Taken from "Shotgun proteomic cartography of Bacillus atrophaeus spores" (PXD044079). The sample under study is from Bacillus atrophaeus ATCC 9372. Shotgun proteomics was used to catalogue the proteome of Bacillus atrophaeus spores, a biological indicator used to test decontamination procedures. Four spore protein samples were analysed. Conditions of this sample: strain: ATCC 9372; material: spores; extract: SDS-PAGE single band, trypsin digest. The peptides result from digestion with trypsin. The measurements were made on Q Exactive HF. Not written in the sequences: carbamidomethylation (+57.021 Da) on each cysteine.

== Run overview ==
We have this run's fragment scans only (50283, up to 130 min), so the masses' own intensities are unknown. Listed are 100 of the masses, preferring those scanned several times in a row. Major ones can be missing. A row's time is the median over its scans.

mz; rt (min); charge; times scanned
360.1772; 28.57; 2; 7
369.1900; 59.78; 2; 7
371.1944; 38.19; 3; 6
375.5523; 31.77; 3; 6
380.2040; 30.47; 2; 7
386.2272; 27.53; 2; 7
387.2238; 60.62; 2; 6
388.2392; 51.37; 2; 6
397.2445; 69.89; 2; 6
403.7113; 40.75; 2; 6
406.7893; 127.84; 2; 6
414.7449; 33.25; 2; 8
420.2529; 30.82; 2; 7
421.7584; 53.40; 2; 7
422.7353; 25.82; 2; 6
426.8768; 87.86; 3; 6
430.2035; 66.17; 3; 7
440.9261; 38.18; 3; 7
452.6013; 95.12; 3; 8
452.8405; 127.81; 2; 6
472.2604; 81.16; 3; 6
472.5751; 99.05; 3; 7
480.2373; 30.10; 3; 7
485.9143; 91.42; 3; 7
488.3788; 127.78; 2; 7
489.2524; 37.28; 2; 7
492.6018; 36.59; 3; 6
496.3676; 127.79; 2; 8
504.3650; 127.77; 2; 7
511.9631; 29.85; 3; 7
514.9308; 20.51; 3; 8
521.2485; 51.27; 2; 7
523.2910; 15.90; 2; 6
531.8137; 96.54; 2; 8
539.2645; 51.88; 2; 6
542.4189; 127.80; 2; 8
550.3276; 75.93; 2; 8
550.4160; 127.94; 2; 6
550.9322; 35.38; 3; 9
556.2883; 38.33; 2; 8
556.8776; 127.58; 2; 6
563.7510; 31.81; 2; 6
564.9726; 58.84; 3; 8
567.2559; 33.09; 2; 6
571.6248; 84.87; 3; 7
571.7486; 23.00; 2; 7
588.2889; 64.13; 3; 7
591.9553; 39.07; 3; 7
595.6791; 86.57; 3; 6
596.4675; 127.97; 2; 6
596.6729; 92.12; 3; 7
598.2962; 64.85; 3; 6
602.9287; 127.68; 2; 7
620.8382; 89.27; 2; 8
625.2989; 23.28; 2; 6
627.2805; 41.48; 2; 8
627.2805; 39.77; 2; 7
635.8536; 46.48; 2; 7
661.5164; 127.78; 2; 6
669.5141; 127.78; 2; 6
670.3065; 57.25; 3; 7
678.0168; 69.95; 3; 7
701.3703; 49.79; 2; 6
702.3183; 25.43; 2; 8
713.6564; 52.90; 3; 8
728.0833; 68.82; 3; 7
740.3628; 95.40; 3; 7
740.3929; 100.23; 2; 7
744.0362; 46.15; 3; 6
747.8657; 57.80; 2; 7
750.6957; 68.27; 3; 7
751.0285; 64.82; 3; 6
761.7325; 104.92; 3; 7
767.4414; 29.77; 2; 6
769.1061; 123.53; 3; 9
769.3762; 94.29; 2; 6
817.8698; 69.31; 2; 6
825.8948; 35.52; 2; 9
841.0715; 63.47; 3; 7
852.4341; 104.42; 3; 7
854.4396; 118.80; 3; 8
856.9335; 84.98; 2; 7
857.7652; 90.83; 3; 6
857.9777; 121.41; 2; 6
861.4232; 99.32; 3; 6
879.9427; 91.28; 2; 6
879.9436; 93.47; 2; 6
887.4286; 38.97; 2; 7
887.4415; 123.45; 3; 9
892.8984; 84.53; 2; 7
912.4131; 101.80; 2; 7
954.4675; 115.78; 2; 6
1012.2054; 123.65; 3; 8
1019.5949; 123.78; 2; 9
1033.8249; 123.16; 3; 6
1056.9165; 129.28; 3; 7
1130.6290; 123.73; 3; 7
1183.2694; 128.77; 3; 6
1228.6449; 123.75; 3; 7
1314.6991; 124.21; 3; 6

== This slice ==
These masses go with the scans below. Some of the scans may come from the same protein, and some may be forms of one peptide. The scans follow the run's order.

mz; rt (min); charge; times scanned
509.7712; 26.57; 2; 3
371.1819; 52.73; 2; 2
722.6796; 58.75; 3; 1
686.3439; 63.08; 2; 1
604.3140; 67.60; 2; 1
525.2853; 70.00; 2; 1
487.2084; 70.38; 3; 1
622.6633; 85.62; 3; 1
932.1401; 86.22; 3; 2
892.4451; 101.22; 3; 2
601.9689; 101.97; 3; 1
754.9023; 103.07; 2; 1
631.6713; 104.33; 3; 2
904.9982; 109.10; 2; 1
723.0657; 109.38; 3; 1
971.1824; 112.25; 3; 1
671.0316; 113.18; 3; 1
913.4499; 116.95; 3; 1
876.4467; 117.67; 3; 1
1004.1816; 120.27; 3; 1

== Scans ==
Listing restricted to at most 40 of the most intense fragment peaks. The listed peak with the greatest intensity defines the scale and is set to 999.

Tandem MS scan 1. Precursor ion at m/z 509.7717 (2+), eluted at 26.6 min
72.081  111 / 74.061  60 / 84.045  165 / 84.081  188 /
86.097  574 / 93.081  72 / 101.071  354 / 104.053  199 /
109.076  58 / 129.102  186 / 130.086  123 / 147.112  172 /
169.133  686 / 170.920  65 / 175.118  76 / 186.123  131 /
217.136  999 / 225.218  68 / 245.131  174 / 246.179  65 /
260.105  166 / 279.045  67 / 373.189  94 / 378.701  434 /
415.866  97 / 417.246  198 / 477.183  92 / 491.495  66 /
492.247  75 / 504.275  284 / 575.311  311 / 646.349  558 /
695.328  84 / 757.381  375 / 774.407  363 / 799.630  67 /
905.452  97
Peptide candidates:
#1 IMQAASGNVK (confidence 99%)
Matched peaks:
imm V: 72.081
imm Q-NH3: 84.045
imm K-NH3: 84.081
imm L/I: 86.097
imm Q: 101.071
imm M: 104.053
y1-H2O: 129.102
y1-NH3: 130.086
y1: 147.112
a2: 217.136
b2: 245.131
y2: 246.179
int(MQ): 260.105
b3: 373.189
y8-H2O++: 378.701
y4: 417.246
y5: 504.275
y6: 575.311
y7: 646.349
y8-NH3: 757.381
y8: 774.407
y9: 905.452

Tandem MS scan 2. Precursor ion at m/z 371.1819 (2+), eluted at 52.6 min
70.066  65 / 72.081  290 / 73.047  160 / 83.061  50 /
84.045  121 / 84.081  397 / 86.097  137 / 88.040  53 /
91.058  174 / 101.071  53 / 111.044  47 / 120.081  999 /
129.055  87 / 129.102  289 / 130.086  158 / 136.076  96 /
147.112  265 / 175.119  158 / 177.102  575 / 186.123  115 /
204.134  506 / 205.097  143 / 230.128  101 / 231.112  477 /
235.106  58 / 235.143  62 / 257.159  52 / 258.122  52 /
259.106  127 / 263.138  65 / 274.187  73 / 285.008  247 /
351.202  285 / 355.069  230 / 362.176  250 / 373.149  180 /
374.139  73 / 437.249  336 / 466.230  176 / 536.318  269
Peptide candidates: unidentified

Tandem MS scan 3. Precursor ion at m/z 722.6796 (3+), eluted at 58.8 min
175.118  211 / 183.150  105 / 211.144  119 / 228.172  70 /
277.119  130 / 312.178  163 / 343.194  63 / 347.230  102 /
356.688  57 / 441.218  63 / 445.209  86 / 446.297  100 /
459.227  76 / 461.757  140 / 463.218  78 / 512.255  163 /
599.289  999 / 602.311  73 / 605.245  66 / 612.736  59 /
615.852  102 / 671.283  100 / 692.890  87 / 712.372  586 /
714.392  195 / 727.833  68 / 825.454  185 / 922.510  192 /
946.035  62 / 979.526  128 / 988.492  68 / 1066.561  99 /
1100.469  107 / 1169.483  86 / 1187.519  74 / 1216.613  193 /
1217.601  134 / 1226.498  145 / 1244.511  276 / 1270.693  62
Peptide candidates:
#1 LGNGFHEDTESGPLISAEHR (confidence 99%)
Matched peaks:
y1: 175.118
int(PL-CO): 183.150
int(PL): 211.144
y2: 312.178
y6++: 356.688
y3: 441.218
y8++: 461.757
y4: 512.255
y5: 599.289
b13++: 671.283
y6: 712.372
b14++: 727.833
y7: 825.454
y8: 922.510
y9: 979.526
y10: 1066.561
b10: 1100.469
b11-H2O: 1169.483
b12-H2O: 1226.498
b12: 1244.511

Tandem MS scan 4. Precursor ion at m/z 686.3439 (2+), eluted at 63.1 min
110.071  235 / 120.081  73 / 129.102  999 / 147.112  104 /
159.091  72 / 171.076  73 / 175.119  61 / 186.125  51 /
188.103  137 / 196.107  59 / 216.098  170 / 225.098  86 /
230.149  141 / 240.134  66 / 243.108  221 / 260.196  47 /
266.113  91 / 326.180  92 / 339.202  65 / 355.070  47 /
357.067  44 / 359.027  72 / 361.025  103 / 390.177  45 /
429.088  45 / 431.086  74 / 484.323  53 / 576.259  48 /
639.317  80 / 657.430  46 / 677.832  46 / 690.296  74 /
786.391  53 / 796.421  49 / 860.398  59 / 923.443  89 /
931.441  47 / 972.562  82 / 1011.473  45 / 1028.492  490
Peptide candidates:
#1 NTKPAAVNWFHS (confidence 99%)
Matched peaks:
imm H: 110.071
imm F: 120.081
imm W: 159.091
a2: 188.103
b2: 216.098
y2-H2O: 225.098
int(TK): 230.149
int(PAA): 240.134
y2: 243.108
b3-H2O: 326.180
int(PAAV): 339.202
y3: 390.177
y4: 576.259
parent-NH3++: 677.832
y5: 690.296
b8: 796.421
y7: 860.398
y8: 931.441
y9-NH3: 1011.473
y9: 1028.492

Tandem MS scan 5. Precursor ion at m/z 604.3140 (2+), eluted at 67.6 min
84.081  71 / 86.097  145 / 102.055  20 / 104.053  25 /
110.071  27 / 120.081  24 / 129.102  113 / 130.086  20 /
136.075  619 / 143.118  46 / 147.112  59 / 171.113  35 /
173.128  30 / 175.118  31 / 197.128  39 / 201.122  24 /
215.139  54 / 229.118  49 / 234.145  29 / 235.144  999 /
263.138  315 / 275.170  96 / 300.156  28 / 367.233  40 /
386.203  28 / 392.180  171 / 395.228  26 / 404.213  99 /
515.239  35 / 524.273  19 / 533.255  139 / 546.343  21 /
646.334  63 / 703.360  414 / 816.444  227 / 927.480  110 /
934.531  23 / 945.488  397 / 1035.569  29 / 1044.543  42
Peptide candidates:
#1 YVEIGIEEGAK (confidence 99%)
Matched peaks:
imm K-NH3: 84.081
imm L/I: 86.097
imm E: 102.055
y1-H2O: 129.102
y1-NH3: 130.086
imm Y: 136.075
int(IG-CO): 143.118
y1: 147.112
int(IG): 171.113
y2-NH3: 201.122
int(VE): 229.118
a2: 235.144
b2: 263.138
y3: 275.170
int(EIG): 300.156
y4-H2O: 386.203
b3: 392.180
y4: 404.213
y5-H2O: 515.239
y5: 533.255
y6: 646.334
y7: 703.360
y8: 816.444
y9-H2O: 927.480
y9: 945.488

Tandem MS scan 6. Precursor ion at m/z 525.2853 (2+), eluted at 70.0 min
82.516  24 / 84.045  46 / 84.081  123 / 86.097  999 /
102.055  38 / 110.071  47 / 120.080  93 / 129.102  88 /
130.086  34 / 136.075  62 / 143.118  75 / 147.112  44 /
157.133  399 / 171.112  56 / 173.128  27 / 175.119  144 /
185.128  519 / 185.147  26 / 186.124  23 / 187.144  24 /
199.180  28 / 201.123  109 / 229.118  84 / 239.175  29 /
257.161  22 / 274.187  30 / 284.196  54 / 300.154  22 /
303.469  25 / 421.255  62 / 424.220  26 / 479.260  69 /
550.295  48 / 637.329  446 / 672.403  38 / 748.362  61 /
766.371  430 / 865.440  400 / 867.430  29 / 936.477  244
Peptide candidates:
#1 IAVESEFVR (confidence 99%)
Matched peaks:
imm E-H2O: 84.045
imm L/I: 86.097
imm E: 102.055
imm F: 120.080
int(AV-CO): 143.118
a2: 157.133
int(AV): 171.112
y1: 175.119
b2: 185.128
int(VE-CO): 201.123
int(VE): 229.118
y2-NH3: 257.161
y2: 274.187
b3: 284.196
int(AVE): 300.154
y3: 421.255
y7-H2O++: 424.220
y4: 550.295
y5: 637.329
y6-H2O: 748.362
y6: 766.371
y7: 865.440
y8: 936.477

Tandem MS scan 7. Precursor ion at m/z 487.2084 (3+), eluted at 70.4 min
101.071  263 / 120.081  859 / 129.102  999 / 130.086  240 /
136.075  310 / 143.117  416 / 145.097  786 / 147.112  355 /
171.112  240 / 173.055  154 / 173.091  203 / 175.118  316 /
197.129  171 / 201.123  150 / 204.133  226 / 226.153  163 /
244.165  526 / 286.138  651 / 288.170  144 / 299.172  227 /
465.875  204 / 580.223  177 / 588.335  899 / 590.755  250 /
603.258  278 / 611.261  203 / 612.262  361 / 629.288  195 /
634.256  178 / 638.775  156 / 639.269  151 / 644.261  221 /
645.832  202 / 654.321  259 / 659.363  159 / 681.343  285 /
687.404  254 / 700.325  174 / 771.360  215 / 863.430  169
Peptide candidates: unassigned

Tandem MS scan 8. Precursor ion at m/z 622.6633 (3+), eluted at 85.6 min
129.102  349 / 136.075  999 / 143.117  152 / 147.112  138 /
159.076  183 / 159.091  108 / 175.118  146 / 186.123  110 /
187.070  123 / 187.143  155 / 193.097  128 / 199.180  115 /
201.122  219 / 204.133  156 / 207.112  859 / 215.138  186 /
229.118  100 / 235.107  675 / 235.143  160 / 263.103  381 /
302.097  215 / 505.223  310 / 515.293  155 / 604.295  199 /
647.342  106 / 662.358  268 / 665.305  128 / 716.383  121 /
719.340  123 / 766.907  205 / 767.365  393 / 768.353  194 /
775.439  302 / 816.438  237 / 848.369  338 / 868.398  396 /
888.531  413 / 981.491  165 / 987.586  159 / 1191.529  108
Peptide candidates:
#1 AYVTNSDQVLLFRPDK (confidence 99%)
Matched peaks:
y1-H2O: 129.102
imm Y: 136.075
y1: 147.112
int(VT): 201.122
a2: 207.112
b2: 235.107
y4: 515.293
y5: 662.358
y12++: 716.383
y13++: 766.907
y6: 775.439
y14++: 816.438
y7: 888.531
y8: 987.586

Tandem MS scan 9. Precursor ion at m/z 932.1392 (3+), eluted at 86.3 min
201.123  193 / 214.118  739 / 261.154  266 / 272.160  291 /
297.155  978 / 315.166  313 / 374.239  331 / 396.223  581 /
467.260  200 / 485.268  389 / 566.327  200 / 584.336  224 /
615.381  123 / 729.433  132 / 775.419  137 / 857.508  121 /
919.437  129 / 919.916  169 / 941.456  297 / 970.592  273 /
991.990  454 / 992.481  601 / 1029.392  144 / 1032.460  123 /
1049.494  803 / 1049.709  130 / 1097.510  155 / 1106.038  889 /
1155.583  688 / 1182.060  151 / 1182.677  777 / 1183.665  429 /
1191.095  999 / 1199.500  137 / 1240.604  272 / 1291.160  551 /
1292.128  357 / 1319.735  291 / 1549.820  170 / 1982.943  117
Peptide candidates:
#1 NVTVAVLDTGCDTEHPDLKNQIIGGK (confidence 99%)
Matched peaks:
int(VT): 201.123
b2: 214.118
y3: 261.154
int(TVA): 272.160
b3-H2O: 297.155
b3: 315.166
y4: 374.239
b4-H2O: 396.223
b5-H2O: 467.260
b5: 485.268
b6-H2O: 566.327
b6: 584.336
y6: 615.381
y7: 729.433
y14++: 775.419
y8: 857.508
y17++: 941.456
y9: 970.592
y18++: 991.990
y19++: 1049.494
y20-NH3++: 1097.510
y20++: 1106.038
y21++: 1155.583
y11: 1182.677
y22++: 1191.095
y23++: 1240.604
y24++: 1291.160
y12: 1319.735
y14: 1549.820
y18: 1982.943

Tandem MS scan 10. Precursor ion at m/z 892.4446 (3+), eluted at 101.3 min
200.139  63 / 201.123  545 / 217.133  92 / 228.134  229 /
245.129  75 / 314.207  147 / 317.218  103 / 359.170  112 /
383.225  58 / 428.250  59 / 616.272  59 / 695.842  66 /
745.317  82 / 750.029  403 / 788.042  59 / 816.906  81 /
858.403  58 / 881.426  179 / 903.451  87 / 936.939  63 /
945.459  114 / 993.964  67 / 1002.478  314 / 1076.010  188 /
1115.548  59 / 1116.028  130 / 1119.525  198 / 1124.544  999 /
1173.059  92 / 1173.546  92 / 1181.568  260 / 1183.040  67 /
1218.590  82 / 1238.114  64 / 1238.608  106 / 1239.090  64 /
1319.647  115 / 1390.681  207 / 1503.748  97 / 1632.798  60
Peptide candidates:
#1 SIINPFNQEEIATVSEGEREDAVK (confidence 99%)
Matched peaks:
int(IN-CO): 200.139
b2: 201.123
int(PF-CO): 217.133
int(IN): 228.134
int(PF): 245.129
b3: 314.207
y3: 317.218
int(NPF): 359.170
b4: 428.250
int(PFNQE): 616.272
y13++: 695.842
int(PFNQEE): 745.317
y21+++: 788.042
y15++: 816.906
y16++: 881.426
y8: 903.451
y17-NH3++: 936.939
y17++: 945.459
y18-NH3++: 993.964
y18++: 1002.478
y19++: 1076.010
y20-NH3++: 1116.028
y10: 1119.525
y20++: 1124.544
y21-NH3++: 1173.059
y21++: 1181.568
y11: 1218.590
y22++: 1238.114
y22++ isotope: 1238.608
y12: 1319.647
y13: 1390.681
y14: 1503.748
y15: 1632.798

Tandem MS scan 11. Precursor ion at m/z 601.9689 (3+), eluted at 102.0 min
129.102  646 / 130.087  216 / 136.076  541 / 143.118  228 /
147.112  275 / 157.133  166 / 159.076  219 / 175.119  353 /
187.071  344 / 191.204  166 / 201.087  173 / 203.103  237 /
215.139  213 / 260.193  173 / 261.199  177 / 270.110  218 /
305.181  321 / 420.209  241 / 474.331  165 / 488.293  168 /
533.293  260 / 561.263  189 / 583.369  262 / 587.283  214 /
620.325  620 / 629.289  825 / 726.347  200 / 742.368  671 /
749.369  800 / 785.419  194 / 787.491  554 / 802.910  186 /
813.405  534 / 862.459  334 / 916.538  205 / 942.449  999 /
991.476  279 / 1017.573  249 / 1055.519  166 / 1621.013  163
Peptide candidates:
#1 RDLDELAELESLDTGK (confidence 99%)
Matched peaks:
y1-H2O: 129.102
y1-NH3: 130.087
y1: 147.112
int(TG): 159.076
int(AE): 201.087
y3: 305.181
y4: 420.209
y5: 533.293
y6: 620.325
b5: 629.289
b6: 742.368
y7: 749.369
a7: 785.419
b7: 813.405
y8: 862.459
b8: 942.449
y9: 991.476
b9: 1055.519

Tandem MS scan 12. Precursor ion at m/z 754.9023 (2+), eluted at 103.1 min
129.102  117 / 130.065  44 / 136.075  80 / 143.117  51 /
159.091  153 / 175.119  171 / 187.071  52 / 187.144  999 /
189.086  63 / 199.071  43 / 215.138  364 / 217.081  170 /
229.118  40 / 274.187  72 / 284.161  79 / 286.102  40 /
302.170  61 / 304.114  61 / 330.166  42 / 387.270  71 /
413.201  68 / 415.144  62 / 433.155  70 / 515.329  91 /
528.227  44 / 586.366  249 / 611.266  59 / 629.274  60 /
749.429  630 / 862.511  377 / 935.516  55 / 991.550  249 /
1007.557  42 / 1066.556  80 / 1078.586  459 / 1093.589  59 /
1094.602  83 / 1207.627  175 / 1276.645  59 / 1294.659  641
Peptide candidates:
#1 TLSESEIYAQLVR (confidence 99%)
Matched peaks:
imm Y: 136.075
y1: 175.119
a2: 187.144
int(SE-CO): 189.086
int(SE-H2O): 199.071
b2: 215.138
int(SE): 217.081
y2: 274.187
b3-H2O: 284.161
int(SES-H2O): 286.102
b3: 302.170
int(SES): 304.114
int(LSE): 330.166
y3: 387.270
b4-H2O: 413.201
int(SESE): 433.155
y4: 515.329
y5: 586.366
b6-H2O: 629.274
y6: 749.429
y7: 862.511
y8: 991.550
y9: 1078.586
y10: 1207.627
y11-H2O: 1276.645
y11: 1294.659

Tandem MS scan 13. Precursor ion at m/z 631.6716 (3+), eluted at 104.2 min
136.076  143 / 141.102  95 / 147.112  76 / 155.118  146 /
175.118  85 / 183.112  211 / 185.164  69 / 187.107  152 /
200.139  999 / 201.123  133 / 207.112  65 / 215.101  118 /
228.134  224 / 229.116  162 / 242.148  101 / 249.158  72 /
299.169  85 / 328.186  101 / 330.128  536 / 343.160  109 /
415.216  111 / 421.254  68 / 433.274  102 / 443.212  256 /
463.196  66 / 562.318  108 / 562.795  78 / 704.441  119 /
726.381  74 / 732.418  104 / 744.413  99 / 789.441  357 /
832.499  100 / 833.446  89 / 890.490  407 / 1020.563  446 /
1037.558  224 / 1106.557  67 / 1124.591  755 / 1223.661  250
Peptide candidates:
#1 NIDVDLVSFTGGIETGKK (confidence 99%)
Matched peaks:
y1: 147.112
int(VS): 187.107
a2: 200.139
int(ID-CO): 201.123
int(DV): 215.101
b2: 228.134
int(ID): 229.116
int(IDV): 328.186
int(DVD): 330.128
b3: 343.160
int(DLVS): 415.216
y4: 433.274
int(IDVD): 443.212
y5: 562.318
y11++: 562.795
y14++: 726.381
y7: 732.418
y8: 789.441
y16++: 833.446
y9: 890.490
y10: 1037.558
y11: 1124.591
y12: 1223.661
Likely interfering peptide: LQGMQALVFVR (2+, m/z 631.36): y1 175.118, b2 242.148, b3 299.169, y3 421.254, y6 704.441, y7 832.499, y9 1020.563

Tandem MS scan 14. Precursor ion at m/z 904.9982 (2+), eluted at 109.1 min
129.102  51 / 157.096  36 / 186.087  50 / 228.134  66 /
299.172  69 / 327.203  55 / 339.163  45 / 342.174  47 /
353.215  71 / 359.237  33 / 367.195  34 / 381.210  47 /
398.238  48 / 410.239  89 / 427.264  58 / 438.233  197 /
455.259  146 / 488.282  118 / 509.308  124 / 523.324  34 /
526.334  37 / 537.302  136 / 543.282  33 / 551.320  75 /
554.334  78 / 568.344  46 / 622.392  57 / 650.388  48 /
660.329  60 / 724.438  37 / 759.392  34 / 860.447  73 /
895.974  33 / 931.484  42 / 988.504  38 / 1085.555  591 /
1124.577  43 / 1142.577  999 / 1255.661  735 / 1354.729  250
Peptide candidates:
#1 GVANLVLGPGATVGDELAR (confidence 99%)
Matched peaks:
a2: 129.102
b2: 157.096
int(AN): 186.087
b3: 228.134
int(ANL): 299.172
int(NLV): 327.203
b4: 342.174
y3: 359.237
int(VANL): 398.238
a5: 427.264
b5-NH3: 438.233
b5: 455.259
y4: 488.282
a6: 526.334
b6-NH3: 537.302
y11++: 543.282
b6: 554.334
b7-NH3: 650.388
y6: 660.329
b8: 724.438
y7: 759.392
y8: 860.447
y9: 931.484
y10: 988.504
y11: 1085.555
y12-H2O: 1124.577
y12: 1142.577
y13: 1255.661
y14: 1354.729

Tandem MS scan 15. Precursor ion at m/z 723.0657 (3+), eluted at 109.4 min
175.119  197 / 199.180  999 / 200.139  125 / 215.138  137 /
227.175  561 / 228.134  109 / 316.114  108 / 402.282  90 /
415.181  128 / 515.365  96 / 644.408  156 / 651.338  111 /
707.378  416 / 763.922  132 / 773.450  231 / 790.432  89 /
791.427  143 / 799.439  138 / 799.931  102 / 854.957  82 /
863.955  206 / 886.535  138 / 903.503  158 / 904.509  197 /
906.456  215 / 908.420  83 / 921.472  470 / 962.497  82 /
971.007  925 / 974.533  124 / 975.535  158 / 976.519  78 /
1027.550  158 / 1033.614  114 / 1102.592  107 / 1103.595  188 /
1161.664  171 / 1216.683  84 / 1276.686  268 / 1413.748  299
Peptide candidates:
#1 LLVDEAIHDQFLEEIVKR (confidence 99%)
Matched peaks:
y1: 175.119
a2: 199.180
b2: 227.175
int(DEA): 316.114
y3: 402.282
int(VDEA): 415.181
y4: 515.365
y5: 644.408
y11++: 707.378
y12++: 763.922
y6: 773.450
y13-H2O++: 790.432
y13++: 799.439
y14-H2O++: 854.957
y14++: 863.955
y7: 886.535
y15++: 921.472
y16-NH3++: 962.497
y16++: 971.007
y17++: 1027.550
y9: 1161.664
y10: 1276.686
y11: 1413.748

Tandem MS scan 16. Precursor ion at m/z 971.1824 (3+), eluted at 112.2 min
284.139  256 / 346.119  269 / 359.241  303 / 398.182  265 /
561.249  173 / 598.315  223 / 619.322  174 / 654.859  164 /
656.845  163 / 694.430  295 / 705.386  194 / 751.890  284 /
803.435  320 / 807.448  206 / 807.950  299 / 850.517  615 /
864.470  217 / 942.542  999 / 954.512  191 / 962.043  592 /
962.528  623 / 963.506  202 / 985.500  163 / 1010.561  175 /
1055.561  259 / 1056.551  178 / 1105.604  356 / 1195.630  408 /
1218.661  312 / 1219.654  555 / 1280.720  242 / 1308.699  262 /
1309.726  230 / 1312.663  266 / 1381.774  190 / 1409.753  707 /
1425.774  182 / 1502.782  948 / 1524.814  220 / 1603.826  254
Peptide candidates:
#1 VVREPIGVCGQITPWNYPLLQASWK (confidence 90%)
Matched peaks:
int(PW): 284.139
int(CGQ): 346.119
int(PWN): 398.182
int(PWNY): 561.249
b11++: 598.315
y5: 619.322
b12++: 654.859
b6: 694.430
b13++: 705.386
y12++: 751.890
b8: 850.517
y8: 942.542
b17++: 985.500
b9: 1010.561
y9: 1105.604
b11: 1195.630
y10: 1219.654
a12: 1280.720
b12: 1308.699
b13: 1409.753
y12: 1502.782
y13: 1603.826

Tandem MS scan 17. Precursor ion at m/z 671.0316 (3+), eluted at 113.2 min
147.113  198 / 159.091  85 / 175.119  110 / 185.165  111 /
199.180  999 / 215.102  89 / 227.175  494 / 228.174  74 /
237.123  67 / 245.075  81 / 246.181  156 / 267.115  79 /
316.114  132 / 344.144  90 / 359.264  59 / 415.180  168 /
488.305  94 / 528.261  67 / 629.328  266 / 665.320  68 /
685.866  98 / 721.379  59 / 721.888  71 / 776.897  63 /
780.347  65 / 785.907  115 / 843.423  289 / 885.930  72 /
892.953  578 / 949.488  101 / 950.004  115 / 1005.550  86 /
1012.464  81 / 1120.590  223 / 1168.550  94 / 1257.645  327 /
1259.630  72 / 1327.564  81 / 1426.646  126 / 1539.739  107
Against scan 15, this peptide measures about 156.10 Da lighter. Shared peaks include scan 15's b2. Moved by the same mass: scan 15's y3 to 246.181 (y2 here), y4 to 359.264 (y3 here), y5 to 488.305 (y4 here), y9 to 1005.550 (y8 here), y10 to 1120.590 (y9 here).
Peptide candidates:
#1 LLVDEAIHDQFLEEIVK (confidence 99%)
Matched peaks:
y1: 147.113
a2: 199.180
int(VD): 215.102
b2: 227.175
int(DE): 245.075
y2: 246.181
int(DEA): 316.114
int(VDE): 344.144
y3: 359.264
int(VDEA): 415.180
y4: 488.305
y10++: 629.328
y11++: 685.866
y12++: 721.379
y12++ isotope: 721.888
y13-H2O++: 776.897
y13++: 785.907
y14++: 843.423
y15++: 892.953
y16++: 949.488
y8: 1005.550
y9: 1120.590
y10: 1257.645

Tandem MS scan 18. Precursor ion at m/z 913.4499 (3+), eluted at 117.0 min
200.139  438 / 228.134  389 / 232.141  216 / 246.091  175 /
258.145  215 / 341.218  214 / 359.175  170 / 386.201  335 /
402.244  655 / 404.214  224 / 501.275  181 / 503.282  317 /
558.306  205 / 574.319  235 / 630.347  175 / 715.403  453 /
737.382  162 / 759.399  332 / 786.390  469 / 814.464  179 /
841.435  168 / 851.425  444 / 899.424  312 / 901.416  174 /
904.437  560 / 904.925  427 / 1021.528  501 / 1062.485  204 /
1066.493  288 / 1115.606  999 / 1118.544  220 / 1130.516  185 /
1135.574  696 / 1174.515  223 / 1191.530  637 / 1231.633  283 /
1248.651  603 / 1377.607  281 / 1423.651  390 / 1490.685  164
Peptide candidates:
#1 VLGGENGSGQYEWIINGINYAVEQK (confidence 99%)
Matched peaks:
int(IN-CO): 200.139
int(IN): 228.134
y2-NH3: 258.145
int(IIN): 341.218
y3-H2O: 386.201
y3: 404.214
y4: 503.282
y5: 574.319
y6: 737.382
y7: 851.425
b10: 899.424
y9: 1021.528
b11: 1062.485
y10-NH3: 1118.544
y10: 1135.574
b12: 1191.530
y11-NH3: 1231.633
y11: 1248.651
b13: 1377.607
b14: 1490.685

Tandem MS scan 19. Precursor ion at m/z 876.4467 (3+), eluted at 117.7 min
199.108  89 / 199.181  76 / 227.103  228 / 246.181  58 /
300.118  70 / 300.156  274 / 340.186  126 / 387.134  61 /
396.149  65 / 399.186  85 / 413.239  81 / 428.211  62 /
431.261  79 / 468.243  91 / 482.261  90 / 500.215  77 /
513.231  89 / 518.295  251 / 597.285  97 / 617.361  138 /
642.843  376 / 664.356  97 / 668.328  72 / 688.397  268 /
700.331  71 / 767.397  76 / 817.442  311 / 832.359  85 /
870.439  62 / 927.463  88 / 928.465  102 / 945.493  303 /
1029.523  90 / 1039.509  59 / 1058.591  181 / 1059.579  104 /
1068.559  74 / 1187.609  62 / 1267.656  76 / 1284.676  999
Peptide candidates:
#1 ADIISMSLGGPSDVPELQEAVSNAVK (confidence 99%)
Matched peaks:
int(PE-CO): 199.108
int(PE): 227.103
y2: 246.181
int(PSD): 300.118
b3: 300.156
int(PEL): 340.186
int(PSDV): 399.186
b4: 413.239
int(QEAV): 428.211
y4: 431.261
int(PELQ): 468.243
b5-H2O: 482.261
y5: 518.295
int(PELQE): 597.285
y6: 617.361
y12++: 642.843
int(PELQEA): 668.328
y7: 688.397
b7-H2O: 700.331
y8: 817.442
y17++: 870.439
b10-H2O: 927.463
y9-NH3: 928.465
y9: 945.493
y10: 1058.591
y12-NH3: 1267.656
y12: 1284.676

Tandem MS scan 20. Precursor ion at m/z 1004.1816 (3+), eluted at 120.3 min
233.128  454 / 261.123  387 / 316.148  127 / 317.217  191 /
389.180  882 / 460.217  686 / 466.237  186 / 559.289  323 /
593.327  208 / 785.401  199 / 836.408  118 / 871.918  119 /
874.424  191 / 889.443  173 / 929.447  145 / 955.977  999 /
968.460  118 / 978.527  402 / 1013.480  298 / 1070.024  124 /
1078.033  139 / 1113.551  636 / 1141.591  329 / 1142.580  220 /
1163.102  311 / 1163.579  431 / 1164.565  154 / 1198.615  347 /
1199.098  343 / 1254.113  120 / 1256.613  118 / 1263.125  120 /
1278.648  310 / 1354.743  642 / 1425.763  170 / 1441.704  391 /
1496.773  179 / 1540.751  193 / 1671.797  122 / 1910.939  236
Peptide candidates:
#1 IIPYQAVSLDPAAMVYHYGQTVFEGLK (confidence 99%)
Matched peaks:
int(PY-CO): 233.128
int(PY): 261.123
int(SLD): 316.148
y3: 317.217
int(PYQ): 389.180
int(PYQA): 460.217
int(PYQAV): 559.289
y5: 593.327
y14++: 836.408
y15++: 871.918
y17++: 955.977
y9: 978.527
y18++: 1013.480
y19++: 1070.024
y20++: 1113.551
y10: 1141.591
y21++: 1163.102
y22++: 1198.615
y23-NH3++: 1254.113
y11: 1278.648
y12: 1441.704
y13: 1540.751
y14: 1671.797
y17: 1910.939

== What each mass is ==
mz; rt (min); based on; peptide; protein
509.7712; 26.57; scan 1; IMQAASGNVK; Betaine-aldehyde dehydrogenase (A0ABM5M0A5)
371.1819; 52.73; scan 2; unknown; -
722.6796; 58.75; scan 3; LGNGFHEDTESGPLISAEHR; Betaine-aldehyde dehydrogenase (A0ABM5M0A5)
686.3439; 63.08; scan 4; NTKPAAVNWFHS; Betaine-aldehyde dehydrogenase (A0ABM5M0A5)
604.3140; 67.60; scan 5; YVEIGIEEGAK; Betaine-aldehyde dehydrogenase (A0ABM5M0A5)
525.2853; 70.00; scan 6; IAVESEFVR; Branched-chain-amino-acid aminotransferase (A0ABM5M2D0)
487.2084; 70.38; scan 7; unknown; -
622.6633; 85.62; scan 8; AYVTNSDQVLLFRPDK; Branched-chain-amino-acid aminotransferase (A0ABM5M2D0)
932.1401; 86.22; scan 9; NVTVAVLDTGCDTEHPDLKNQIIGGK; Intracellular serine protease (A0ABM5LVQ0)
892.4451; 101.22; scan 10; SIINPFNQEEIATVSEGEREDAVK; Betaine-aldehyde dehydrogenase (A0ABM5M0A5)
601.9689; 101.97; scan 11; RDLDELAELESLDTGK; Betaine-aldehyde dehydrogenase (A0ABM5M0A5)
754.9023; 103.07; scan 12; TLSESEIYAQLVR; Intracellular serine protease (A0ABM5LVQ0)
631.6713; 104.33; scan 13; NIDVDLVSFTGGIETGKK; Betaine-aldehyde dehydrogenase (A0ABM5M0A5)
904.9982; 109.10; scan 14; GVANLVLGPGATVGDELAR; Betaine-aldehyde dehydrogenase (A0ABM5M0A5)
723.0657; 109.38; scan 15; LLVDEAIHDQFLEEIVKR; Betaine-aldehyde dehydrogenase (A0ABM5M0A5)
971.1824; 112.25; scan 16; VVREPIGVCGQITPWNYPLLQASWK; Betaine-aldehyde dehydrogenase (A0ABM5M0A5)
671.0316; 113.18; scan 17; LLVDEAIHDQFLEEIVK; Betaine-aldehyde dehydrogenase (A0ABM5M0A5)
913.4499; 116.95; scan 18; VLGGENGSGQYEWIINGINYAVEQK; Intracellular serine protease (A0ABM5LVQ0)
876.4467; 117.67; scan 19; ADIISMSLGGPSDVPELQEAVSNAVK; Intracellular serine protease (A0ABM5LVQ0)
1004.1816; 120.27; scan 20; IIPYQAVSLDPAAMVYHYGQTVFEGLK; Branched-chain-amino-acid aminotransferase (A0ABM5M2D0)

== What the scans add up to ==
- Scans 1, 3, 4, 5, 10, 11, 13, 14, 15, 16 and 17: 11 peptides of Betaine-aldehyde dehydrogenase (BATR1942_13345, A0ABM5M0A5). These scans cover residues 21-44, 79-94, 136-160, 198-244, 289-306, 312-331, 337-347 and 479-490 of its 490 residues.
- Scans 6, 8 and 20: 3 peptides of Branched-chain-amino-acid aminotransferase (BATR1942_17230, A0ABM5M2D0). These scans cover residues 49-91 and 179-187 of its 363 residues.
- Scans 9, 12, 18 and 19: 4 peptides of Intracellular serine protease (BATR1942_04315, A0ABM5LVQ0). These scans cover residues 43-68, 118-168 and 270-282 of its 319 residues.